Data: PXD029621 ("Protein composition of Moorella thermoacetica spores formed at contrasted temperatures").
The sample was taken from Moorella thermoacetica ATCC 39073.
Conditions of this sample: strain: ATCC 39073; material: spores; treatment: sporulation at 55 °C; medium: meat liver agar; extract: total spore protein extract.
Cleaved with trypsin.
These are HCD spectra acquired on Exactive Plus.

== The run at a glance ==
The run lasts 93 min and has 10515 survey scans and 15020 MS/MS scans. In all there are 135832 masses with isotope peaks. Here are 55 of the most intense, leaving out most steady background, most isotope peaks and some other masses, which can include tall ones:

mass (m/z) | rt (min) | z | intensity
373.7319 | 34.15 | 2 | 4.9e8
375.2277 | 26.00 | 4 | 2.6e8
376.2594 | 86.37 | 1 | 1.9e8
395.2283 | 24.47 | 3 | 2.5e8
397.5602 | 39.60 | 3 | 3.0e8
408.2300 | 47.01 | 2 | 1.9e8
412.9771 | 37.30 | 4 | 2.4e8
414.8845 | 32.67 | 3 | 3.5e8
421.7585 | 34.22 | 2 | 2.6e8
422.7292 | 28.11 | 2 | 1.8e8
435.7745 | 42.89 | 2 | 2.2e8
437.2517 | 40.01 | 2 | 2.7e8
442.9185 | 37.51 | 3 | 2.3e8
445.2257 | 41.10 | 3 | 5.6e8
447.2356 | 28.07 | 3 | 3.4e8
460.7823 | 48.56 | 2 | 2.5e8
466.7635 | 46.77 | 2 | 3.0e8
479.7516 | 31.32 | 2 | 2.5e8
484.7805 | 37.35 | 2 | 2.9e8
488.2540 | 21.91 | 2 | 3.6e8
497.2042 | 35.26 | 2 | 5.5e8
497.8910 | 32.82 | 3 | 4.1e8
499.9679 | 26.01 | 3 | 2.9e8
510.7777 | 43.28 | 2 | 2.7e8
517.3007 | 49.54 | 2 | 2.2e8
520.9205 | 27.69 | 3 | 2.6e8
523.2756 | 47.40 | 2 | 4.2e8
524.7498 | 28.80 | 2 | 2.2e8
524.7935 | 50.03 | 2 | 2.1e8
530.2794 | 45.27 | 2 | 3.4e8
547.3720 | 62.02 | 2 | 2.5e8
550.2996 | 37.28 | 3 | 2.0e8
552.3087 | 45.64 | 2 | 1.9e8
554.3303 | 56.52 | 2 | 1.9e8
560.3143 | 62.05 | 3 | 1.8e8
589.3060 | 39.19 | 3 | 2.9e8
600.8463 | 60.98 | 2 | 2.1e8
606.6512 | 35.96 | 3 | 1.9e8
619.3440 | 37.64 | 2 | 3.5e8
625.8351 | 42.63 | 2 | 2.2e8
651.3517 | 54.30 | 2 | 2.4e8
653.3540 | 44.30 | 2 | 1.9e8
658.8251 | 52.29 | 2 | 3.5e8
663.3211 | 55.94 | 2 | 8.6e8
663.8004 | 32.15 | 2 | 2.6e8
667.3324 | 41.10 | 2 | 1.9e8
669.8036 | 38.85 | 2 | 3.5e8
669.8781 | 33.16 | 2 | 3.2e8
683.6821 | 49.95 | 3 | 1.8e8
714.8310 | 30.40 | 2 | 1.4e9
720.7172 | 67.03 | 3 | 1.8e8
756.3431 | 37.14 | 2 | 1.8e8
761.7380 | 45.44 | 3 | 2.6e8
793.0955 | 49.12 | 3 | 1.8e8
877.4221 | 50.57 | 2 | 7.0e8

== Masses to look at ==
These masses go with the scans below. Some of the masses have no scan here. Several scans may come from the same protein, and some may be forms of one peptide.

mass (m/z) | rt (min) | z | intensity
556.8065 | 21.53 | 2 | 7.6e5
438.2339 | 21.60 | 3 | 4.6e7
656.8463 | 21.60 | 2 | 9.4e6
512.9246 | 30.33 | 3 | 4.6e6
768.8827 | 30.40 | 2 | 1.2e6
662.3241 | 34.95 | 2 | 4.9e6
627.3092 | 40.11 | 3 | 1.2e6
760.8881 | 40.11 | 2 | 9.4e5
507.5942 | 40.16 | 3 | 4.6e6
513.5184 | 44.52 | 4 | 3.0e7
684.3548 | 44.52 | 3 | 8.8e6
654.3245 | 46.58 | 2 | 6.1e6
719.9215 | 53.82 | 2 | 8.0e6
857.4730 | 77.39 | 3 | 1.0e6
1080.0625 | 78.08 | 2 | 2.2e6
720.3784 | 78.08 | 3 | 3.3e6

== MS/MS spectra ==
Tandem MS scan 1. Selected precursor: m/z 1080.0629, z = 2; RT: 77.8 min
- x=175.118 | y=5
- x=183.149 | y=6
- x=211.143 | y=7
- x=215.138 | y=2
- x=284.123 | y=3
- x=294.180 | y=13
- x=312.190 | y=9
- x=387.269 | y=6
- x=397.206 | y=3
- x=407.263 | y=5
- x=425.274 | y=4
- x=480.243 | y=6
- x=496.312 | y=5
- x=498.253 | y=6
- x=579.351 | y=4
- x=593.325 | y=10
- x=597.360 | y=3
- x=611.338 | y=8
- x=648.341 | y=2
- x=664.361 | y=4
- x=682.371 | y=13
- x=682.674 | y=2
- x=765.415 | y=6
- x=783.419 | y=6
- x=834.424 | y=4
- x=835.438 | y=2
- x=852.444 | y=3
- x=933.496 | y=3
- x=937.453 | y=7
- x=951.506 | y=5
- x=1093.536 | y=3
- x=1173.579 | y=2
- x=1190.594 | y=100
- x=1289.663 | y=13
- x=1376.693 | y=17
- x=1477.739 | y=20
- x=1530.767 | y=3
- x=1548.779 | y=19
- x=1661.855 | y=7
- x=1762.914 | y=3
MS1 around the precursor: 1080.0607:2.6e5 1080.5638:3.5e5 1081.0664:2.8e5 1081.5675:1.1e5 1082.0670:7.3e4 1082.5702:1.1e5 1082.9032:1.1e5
Peptide call: ADPLTLATSVPGVFAC[+57.0215]GDIVR - 99%
Protein: 4Fe-4S ferredoxin, iron-sulfur binding protein (Moth_1194, Q2RJ81)
Peak labels:
- 175.118: y1
- 183.149: internal PL-CO
- 211.143: internal PL
- 215.138: internal LT
- 284.123: b3
- 294.180: internal PLT-H2O
- 312.190: internal PLT
- 387.269: y3
- 397.206: b4
- 425.274: internal PLTL
- 480.243: b5-H2O
- 496.312: internal PLTLA
- 498.253: b5
- 593.325: b6-H2O
- 597.360: internal PLTLAT
- 611.338: b6
- 664.361: b7-H2O
- 682.371: b7
- 765.415: b8-H2O
- 783.419: b8
- 852.444: b9-H2O
- 937.453: y8
- 951.506: b10-H2O
- 1093.536: y10
- 1190.594: y11
- 1289.663: y12
- 1376.693: y13
- 1477.739: y14
- 1530.767: y15-H2O
- 1548.779: y15
- 1661.855: y16
- 1762.914: y17

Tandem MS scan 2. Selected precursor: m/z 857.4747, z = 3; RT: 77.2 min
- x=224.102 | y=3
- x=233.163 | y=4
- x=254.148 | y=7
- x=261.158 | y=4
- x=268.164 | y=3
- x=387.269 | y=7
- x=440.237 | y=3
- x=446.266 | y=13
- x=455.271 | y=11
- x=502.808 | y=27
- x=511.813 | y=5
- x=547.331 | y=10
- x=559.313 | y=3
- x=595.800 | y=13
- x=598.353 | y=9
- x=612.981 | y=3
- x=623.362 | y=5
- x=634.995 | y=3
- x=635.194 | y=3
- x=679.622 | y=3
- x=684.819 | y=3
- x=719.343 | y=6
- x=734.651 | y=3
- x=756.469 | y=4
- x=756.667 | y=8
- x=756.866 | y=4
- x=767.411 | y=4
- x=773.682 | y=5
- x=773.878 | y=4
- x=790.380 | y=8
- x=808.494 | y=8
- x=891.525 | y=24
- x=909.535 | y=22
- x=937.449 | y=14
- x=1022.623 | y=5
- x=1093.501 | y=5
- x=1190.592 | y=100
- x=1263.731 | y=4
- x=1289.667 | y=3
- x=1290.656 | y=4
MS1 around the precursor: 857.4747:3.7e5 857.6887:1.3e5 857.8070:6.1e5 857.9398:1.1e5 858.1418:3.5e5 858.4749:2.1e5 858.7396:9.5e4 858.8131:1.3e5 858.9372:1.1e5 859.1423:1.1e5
Compared with scan 1, this peptide measures about 411.29 Da heavier. Recurring here: that scan's y3, y8, y11 and y12. Shifted by that mass: that scan's b4 to 808.494 (b8 here), b5 to 909.535 (b9 here), b6 to 1022.623 (b10 here).
Peptide call: GLIKADPLTLATSVPGVFAC[+57.0215]GDIVR - 99%
Protein: 4Fe-4S ferredoxin, iron-sulfur binding protein (Moth_1194, Q2RJ81)
Peak labels:
- 233.163: b5-H2O²⁺
- 254.148: internal VPG
- 387.269: y3
- 446.266: b9-H2O²⁺
- 455.271: b9²⁺
- 502.808: b10-H2O²⁺
- 511.813: b10²⁺
- 547.331: b11²⁺
- 559.313: y5
- 595.800: y11²⁺
- 598.353: b6
- 719.343: y6
- 790.380: y7
- 808.494: b8
- 891.525: b9-H2O
- 909.535: b9
- 937.449: y8
- 1022.623: b10
- 1190.592: y11
- 1263.731: b13-H2O
- 1289.667: y12

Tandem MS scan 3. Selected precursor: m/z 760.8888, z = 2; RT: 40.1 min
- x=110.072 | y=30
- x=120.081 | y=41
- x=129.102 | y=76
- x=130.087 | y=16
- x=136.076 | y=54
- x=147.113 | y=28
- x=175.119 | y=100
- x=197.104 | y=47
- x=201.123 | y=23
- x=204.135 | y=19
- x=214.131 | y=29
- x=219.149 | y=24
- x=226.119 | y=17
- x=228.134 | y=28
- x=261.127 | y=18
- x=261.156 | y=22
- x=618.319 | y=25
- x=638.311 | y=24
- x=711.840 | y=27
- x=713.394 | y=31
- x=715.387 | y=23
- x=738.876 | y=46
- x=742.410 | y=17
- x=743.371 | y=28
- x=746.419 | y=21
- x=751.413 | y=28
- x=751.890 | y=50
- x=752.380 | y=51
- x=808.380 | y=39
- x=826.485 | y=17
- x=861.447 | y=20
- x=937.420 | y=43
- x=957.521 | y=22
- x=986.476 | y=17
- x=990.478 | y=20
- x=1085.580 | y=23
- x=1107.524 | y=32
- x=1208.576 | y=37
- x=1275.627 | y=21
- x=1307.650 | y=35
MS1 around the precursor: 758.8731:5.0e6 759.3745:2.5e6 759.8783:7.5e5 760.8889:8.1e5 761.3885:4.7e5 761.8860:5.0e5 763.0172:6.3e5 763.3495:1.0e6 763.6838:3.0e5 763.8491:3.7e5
Peptide call: GRVTGIELMQC[+57.0215]TR - 99%
Protein: 4Fe-4S ferredoxin, iron-sulfur binding protein (Moth_1194, Q2RJ81)
Peak labels:
- 175.119: y1
- 197.104: b2-NH3
- 201.123: internal VT
- 214.131: b2
- 713.394: b7
- 751.890: p-H2O²⁺
- 752.380: p-NH3²⁺
- 808.380: y6
- 826.485: b8
- 937.420: y7
- 957.521: b9
- 1085.580: b10
- 1107.524: y9
- 1208.576: y10
- 1307.650: y11

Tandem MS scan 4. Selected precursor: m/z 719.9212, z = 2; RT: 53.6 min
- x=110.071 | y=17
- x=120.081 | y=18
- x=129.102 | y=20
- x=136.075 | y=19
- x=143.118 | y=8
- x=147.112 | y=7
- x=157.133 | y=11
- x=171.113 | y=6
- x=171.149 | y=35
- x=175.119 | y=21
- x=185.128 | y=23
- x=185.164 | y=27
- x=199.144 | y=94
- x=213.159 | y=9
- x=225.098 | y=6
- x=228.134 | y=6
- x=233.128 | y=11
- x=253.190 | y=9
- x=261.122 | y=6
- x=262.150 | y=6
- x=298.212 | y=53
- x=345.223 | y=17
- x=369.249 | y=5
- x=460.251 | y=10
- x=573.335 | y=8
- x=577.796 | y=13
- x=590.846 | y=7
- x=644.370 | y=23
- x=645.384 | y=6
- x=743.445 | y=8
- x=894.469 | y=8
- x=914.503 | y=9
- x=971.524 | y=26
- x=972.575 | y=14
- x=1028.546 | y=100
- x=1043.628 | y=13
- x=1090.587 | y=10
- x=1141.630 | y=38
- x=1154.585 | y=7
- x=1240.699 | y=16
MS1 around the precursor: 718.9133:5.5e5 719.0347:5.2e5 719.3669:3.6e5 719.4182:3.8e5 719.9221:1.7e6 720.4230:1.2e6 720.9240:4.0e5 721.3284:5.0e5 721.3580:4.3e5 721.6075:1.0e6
Peptide call: VVVIGGGNVAIDVAR - 99%
Protein: 4Fe-4S ferredoxin, iron-sulfur binding protein (Moth_1194, Q2RJ81)
Peak labels:
- 143.118: internal IG-CO
- 157.133: internal AI-CO
- 171.113: internal IG
- 171.149: a2
- 175.119: y1
- 185.128: internal AI
- 185.164: internal VI-CO
- 199.144: b2
- 213.159: internal VI
- 228.134: internal IGG
- 298.212: b3
- 345.223: y3
- 369.249: internal VVIG
- 460.251: y4
- 573.335: y5
- 644.370: y6
- 743.445: y7
- 914.503: y9
- 971.524: y10
- 1028.546: y11
- 1141.630: y12
- 1240.699: y13

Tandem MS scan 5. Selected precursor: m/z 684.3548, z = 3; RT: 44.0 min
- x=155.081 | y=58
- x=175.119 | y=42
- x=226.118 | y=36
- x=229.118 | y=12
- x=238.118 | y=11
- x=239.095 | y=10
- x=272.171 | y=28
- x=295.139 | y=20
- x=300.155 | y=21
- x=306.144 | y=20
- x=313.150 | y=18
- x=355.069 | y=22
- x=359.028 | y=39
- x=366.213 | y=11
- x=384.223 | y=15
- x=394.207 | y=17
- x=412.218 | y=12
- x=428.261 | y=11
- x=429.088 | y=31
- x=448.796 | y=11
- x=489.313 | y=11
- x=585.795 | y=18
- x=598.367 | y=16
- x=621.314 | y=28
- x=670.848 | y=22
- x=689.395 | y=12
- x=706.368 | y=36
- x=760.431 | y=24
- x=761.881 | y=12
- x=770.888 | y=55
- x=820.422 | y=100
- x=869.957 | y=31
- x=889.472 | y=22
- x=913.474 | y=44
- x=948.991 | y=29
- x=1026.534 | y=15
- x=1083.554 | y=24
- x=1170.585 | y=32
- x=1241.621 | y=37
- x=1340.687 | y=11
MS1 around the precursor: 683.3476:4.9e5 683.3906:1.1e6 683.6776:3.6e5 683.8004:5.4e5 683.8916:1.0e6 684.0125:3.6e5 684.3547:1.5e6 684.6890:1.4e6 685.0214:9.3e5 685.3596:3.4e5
Peptide call: GPASVVEAVASGHEAAESVKR - 99%
Protein: 4Fe-4S ferredoxin, iron-sulfur binding protein (Moth_1194, Q2RJ81)
Peak labels:
- 155.081: b2
- 175.119: y1
- 226.118: b3
- 229.118: internal VE
- 295.139: b4-H2O
- 300.155: internal VEA
- 313.150: b4
- 384.223: a5
- 394.207: b5-H2O
- 412.218: b5
- 489.313: y4
- 585.795: y11²⁺
- 621.314: y12²⁺
- 670.848: y13²⁺
- 689.395: y6
- 706.368: y14²⁺
- 760.431: y7
- 761.881: y15-H2O²⁺
- 770.888: y15²⁺
- 820.422: y16²⁺
- 869.957: y17²⁺
- 889.472: y8
- 913.474: y18²⁺
- 948.991: y19²⁺
- 1026.534: y9
- 1083.554: y10
- 1170.585: y11
- 1241.621: y12
- 1340.687: y13

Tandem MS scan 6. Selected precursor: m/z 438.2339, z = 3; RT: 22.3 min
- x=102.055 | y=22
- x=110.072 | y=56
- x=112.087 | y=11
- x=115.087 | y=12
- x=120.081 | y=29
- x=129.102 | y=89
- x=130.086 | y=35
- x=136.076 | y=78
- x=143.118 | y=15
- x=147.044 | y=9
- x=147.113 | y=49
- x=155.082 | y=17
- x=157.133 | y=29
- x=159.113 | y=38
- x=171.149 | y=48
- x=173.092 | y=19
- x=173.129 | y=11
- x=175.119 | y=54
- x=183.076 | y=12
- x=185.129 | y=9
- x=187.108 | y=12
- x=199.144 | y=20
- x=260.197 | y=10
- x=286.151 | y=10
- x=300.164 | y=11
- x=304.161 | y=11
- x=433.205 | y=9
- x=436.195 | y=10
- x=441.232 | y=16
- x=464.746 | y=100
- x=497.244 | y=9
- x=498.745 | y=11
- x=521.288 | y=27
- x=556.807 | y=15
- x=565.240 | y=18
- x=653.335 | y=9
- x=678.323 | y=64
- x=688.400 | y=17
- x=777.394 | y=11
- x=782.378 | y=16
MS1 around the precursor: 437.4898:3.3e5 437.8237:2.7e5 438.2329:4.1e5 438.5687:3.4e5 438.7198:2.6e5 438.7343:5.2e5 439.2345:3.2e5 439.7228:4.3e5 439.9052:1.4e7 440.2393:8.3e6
Peptide call: EAALGGRPEVGEK - 90%
Protein: 4Fe-4S ferredoxin, iron-sulfur binding protein (Moth_1194, Q2RJ81)
Peak labels:
- 102.055: a1
- 112.087: imm(R-NH3)
- 129.102: y1-H2O
- 130.086: y1-NH3
- 147.113: y1
- 173.092: a2
- 183.076: b2-H2O
- 441.232: b9²⁺
- 464.746: y9²⁺
- 521.288: y10²⁺
- 556.807: y11²⁺

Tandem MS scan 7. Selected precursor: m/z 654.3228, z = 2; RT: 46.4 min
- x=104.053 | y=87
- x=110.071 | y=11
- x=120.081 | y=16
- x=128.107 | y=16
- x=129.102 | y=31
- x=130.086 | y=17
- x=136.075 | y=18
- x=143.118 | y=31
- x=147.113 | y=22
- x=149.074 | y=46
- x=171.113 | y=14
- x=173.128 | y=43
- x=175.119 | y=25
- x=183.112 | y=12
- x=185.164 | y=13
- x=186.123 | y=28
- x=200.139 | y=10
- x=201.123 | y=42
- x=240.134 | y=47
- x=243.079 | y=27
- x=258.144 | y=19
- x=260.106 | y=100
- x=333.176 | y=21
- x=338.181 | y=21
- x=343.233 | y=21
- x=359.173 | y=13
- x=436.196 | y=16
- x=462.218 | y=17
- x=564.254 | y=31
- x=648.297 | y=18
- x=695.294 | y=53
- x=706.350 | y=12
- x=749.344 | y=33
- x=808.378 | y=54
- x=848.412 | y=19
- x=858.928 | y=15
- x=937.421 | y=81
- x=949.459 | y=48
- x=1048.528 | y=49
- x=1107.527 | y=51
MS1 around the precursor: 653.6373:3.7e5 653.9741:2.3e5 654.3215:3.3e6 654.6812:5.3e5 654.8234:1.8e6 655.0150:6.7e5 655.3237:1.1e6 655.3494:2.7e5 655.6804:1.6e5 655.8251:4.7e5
Compared with scan 3, the neutral mass is about 213.13 Da lighter. Shared peaks include scan 3's y1, y6, y7 and y9.
Peptide call: VTGIELMQC[+57.0215]TR - 99%
Protein: 4Fe-4S ferredoxin, iron-sulfur binding protein (Moth_1194, Q2RJ81)
Peak labels:
- 104.053: imm(M)
- 143.118: internal GI-CO
- 171.113: internal GI
- 173.128: a2
- 175.119: y1
- 183.112: b2-H2O
- 201.123: b2
- 240.134: b3-H2O
- 258.144: b3
- 436.196: y3
- 564.254: y4
- 695.294: y5
- 808.378: y6
- 937.421: y7
- 1107.527: y9
Apparently also in the isolation window: MQVTVTWEGEK/2 at m/z 654.32, with y1 147.113, b2 260.106, y3 333.176, b3 359.173, y4 462.218, y5 648.297, y6 749.344, y7 848.412, y8 949.459, y9 1048.528

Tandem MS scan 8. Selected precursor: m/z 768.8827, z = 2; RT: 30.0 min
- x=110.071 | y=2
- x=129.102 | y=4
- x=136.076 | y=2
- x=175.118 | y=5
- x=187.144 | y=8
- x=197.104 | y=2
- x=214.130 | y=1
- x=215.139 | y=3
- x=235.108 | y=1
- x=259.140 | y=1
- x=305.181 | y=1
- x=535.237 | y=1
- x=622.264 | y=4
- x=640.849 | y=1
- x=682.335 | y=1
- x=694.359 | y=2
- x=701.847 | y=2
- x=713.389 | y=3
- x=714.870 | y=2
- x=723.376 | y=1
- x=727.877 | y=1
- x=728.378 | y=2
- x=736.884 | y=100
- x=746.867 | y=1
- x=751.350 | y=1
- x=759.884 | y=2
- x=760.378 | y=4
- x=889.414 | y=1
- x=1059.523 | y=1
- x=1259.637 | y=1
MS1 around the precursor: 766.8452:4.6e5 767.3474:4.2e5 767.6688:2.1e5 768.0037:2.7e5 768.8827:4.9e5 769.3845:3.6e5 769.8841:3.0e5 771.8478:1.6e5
Against scan 3, the neutral mass is about 15.99 Da heavier. The peaks in common include scan 3's b2, b7 and y1.
Peptide call: GRVTGIELM[+15.9949]QC[+57.0215]TR - 90%
Protein: 4Fe-4S ferredoxin, iron-sulfur binding protein (Moth_1194, Q2RJ81)
Peak labels:
- 175.118: y1
- 197.104: b2-NH3
- 214.130: b2
- 259.140: y2-NH3
- 713.389: b7
- 736.884: p-CH4SO²⁺
- 759.884: p-H2O²⁺
- 760.378: p-NH3²⁺
- 889.414: y7-CH4SO
- 1059.523: y9-CH4SO
- 1259.637: y11-CH4SO

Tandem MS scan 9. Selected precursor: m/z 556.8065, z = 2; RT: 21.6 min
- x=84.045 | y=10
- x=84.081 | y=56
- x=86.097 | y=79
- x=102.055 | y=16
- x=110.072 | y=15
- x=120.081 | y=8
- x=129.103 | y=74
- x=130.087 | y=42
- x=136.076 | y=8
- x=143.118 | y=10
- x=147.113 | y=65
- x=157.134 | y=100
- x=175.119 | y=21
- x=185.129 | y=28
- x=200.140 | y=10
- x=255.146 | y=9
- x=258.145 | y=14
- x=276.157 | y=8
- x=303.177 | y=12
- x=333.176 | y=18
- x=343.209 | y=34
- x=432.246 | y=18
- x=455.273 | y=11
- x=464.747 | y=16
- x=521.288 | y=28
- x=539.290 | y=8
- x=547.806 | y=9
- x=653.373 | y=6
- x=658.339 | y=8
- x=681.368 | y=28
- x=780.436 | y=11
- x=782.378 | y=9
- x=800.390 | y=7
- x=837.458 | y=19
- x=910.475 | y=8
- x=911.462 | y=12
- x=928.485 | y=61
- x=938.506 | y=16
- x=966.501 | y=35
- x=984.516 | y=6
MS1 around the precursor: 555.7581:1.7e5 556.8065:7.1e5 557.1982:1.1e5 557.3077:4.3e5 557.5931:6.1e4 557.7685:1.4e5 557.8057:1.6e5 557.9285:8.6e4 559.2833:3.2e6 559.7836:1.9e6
Relative to scan 6, this peptide measures about 200.08 Da lighter. The peaks in common include that scan's y1, y9²⁺ and y10²⁺.
Peptide call: ALGGRPEVGEK - 99%
Protein: 4Fe-4S ferredoxin, iron-sulfur binding protein (Moth_1194, Q2RJ81)
Peak labels:
- 84.045: imm(E-H2O)
- 84.081: imm(K-NH3)
- 86.097: imm(L/I)
- 102.055: imm(E)
- 129.103: y1-H2O
- 130.087: y1-NH3
- 147.113: y1
- 157.134: a2
- 185.129: b2
- 258.145: y2-H2O
- 276.157: y2
- 333.176: y3
- 432.246: y4
- 455.273: b5
- 464.747: y9²⁺
- 521.288: y10²⁺
- 547.806: p-H2O²⁺
- 653.373: a7
- 658.339: y6
- 681.368: b7
- 780.436: b8
- 837.458: b9
- 910.475: y9-H2O
- 911.462: y9-NH3
- 928.485: y9
- 938.506: a10
- 966.501: b10

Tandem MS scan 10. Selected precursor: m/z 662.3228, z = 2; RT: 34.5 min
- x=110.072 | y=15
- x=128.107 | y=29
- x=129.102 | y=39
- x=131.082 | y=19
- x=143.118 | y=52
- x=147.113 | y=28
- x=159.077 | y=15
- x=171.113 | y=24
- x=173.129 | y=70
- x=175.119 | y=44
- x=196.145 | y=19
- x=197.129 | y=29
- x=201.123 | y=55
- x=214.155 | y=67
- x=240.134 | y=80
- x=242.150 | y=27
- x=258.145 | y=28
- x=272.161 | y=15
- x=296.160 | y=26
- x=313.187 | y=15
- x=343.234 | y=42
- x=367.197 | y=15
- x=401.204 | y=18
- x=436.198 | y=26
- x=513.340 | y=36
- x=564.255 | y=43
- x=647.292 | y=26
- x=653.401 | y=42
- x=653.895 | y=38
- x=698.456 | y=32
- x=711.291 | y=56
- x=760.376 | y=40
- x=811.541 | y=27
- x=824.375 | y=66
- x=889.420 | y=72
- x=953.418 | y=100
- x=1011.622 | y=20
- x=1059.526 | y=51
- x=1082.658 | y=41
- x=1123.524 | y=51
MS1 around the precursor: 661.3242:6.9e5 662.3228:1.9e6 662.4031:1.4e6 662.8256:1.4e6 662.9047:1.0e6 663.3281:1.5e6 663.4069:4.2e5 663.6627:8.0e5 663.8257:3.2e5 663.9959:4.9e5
Against scan 7, this peptide measures about 16.00 Da heavier. Shared peaks include scan 7's b2, b3, y1, y3 and y4. Shifted by that mass: scan 7's y5 to 711.291, y6 to 824.375, y7 to 953.418, y9 to 1123.524.
Peptide call: VTGIELM[+15.9949]QC[+57.0215]TR - 99%
Protein: 4Fe-4S ferredoxin, iron-sulfur binding protein (Moth_1194, Q2RJ81)
Peak labels:
- 131.082: internal TG-CO
- 143.118: internal GI-CO
- 159.077: internal TG
- 171.113: internal GI
- 173.129: a2
- 175.119: y1
- 201.123: b2
- 240.134: b3-H2O
- 258.145: b3
- 272.161: internal TGI
- 401.204: internal TGIE
- 436.198: y3
- 564.255: y4
- 647.292: y5-CH4SO
- 711.291: y5
- 760.376: y6-CH4SO
- 824.375: y6
- 889.420: y7-CH4SO
- 953.418: y7
- 1059.526: y9-CH4SO
- 1123.524: y9
Apparently also in the isolation window: QIAAELGKPVAVK/2 at m/z 662.40, with y1 147.113, b2 242.150, b3 313.187, y5 513.340, y7 698.456, y8 811.541, y10 1011.622, y11 1082.658

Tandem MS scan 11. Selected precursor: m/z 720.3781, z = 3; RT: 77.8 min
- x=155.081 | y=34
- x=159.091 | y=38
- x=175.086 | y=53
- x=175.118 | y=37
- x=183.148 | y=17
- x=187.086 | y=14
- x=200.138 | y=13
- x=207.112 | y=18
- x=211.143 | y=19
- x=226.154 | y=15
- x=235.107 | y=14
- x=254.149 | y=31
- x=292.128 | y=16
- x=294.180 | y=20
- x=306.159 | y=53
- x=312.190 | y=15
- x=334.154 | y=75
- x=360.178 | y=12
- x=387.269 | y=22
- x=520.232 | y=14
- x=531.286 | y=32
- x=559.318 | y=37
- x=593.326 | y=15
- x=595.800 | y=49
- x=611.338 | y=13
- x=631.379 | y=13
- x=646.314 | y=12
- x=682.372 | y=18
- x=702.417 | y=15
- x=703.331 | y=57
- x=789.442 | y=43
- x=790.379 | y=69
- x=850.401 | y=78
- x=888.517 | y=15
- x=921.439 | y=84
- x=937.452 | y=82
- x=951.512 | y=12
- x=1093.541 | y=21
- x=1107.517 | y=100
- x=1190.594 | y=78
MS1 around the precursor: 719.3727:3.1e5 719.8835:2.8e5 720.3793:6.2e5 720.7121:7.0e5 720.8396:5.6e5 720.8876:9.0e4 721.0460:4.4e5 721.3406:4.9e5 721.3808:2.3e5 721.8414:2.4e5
Same neutral mass as scan 1, in a different charge state and at about the same time. Recurring here: scan 1's b6, b7, y1, y3, y8, y10 and y11.
Peptide call: ADPLTLATSVPGVFAC[+57.0215]GDIVR - 99%
Protein: 4Fe-4S ferredoxin, iron-sulfur binding protein (Moth_1194, Q2RJ81)
Peak labels:
- 175.118: y1
- 254.149: internal VPG
- 294.180: internal PLT-H2O
- 312.190: internal PLT
- 360.178: y6²⁺
- 387.269: y3
- 559.318: y5
- 593.326: b6-H2O
- 595.800: y11²⁺
- 611.338: b6
- 682.372: b7
- 790.379: y7
- 937.452: y8
- 951.512: b10-H2O
- 1093.541: y10
- 1190.594: y11
Apparently also in the isolation window: FWWAFGDEIGGR/2 at m/z 720.84, with b2 334.154, b3 520.232, y5 531.286, y6 646.314, y7 703.331, y8 850.401, y9 921.439, y10 1107.517

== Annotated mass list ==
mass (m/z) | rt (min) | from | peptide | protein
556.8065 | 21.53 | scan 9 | ALGGRPEVGEK | 4Fe-4S ferredoxin, iron-sulfur binding protein (Q2RJ81)
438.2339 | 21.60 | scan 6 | EAALGGRPEVGEK | 4Fe-4S ferredoxin, iron-sulfur binding protein (Q2RJ81)
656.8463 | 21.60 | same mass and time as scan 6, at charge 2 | EAALGGRPEVGEK | 4Fe-4S ferredoxin, iron-sulfur binding protein (Q2RJ81)
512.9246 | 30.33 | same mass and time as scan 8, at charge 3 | GRVTGIELM[+15.9949]QC[+57.0215]TR | 4Fe-4S ferredoxin, iron-sulfur binding protein (Q2RJ81)
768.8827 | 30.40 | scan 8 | GRVTGIELM[+15.9949]QC[+57.0215]TR | 4Fe-4S ferredoxin, iron-sulfur binding protein (Q2RJ81)
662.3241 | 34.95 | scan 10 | VTGIELM[+15.9949]QC[+57.0215]TR | 4Fe-4S ferredoxin, iron-sulfur binding protein (Q2RJ81)
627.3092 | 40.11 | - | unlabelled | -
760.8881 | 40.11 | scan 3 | GRVTGIELMQC[+57.0215]TR | 4Fe-4S ferredoxin, iron-sulfur binding protein (Q2RJ81)
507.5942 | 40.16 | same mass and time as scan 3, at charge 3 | GRVTGIELMQC[+57.0215]TR | 4Fe-4S ferredoxin, iron-sulfur binding protein (Q2RJ81)
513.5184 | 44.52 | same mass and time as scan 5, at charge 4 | GPASVVEAVASGHEAAESVKR | 4Fe-4S ferredoxin, iron-sulfur binding protein (Q2RJ81)
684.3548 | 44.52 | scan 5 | GPASVVEAVASGHEAAESVKR | 4Fe-4S ferredoxin, iron-sulfur binding protein (Q2RJ81)
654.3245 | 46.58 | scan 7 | VTGIELMQC[+57.0215]TR | 4Fe-4S ferredoxin, iron-sulfur binding protein (Q2RJ81)
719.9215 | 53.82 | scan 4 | VVVIGGGNVAIDVAR | 4Fe-4S ferredoxin, iron-sulfur binding protein (Q2RJ81)
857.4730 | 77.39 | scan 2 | GLIKADPLTLATSVPGVFAC[+57.0215]GDIVR | 4Fe-4S ferredoxin, iron-sulfur binding protein (Q2RJ81)
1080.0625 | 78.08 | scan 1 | ADPLTLATSVPGVFAC[+57.0215]GDIVR | 4Fe-4S ferredoxin, iron-sulfur binding protein (Q2RJ81)
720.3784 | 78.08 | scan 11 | ADPLTLATSVPGVFAC[+57.0215]GDIVR | 4Fe-4S ferredoxin, iron-sulfur binding protein (Q2RJ81)

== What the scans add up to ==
- Scans 1, 2, 3, 4, 5, 6, 7, 8, 9, 10 and 11: 8 peptides of 4Fe-4S ferredoxin, iron-sulfur binding protein (Moth_1194, Q2RJ81). These scans cover residues 376-403, 455-467 and 516-561 of its 1487 residues.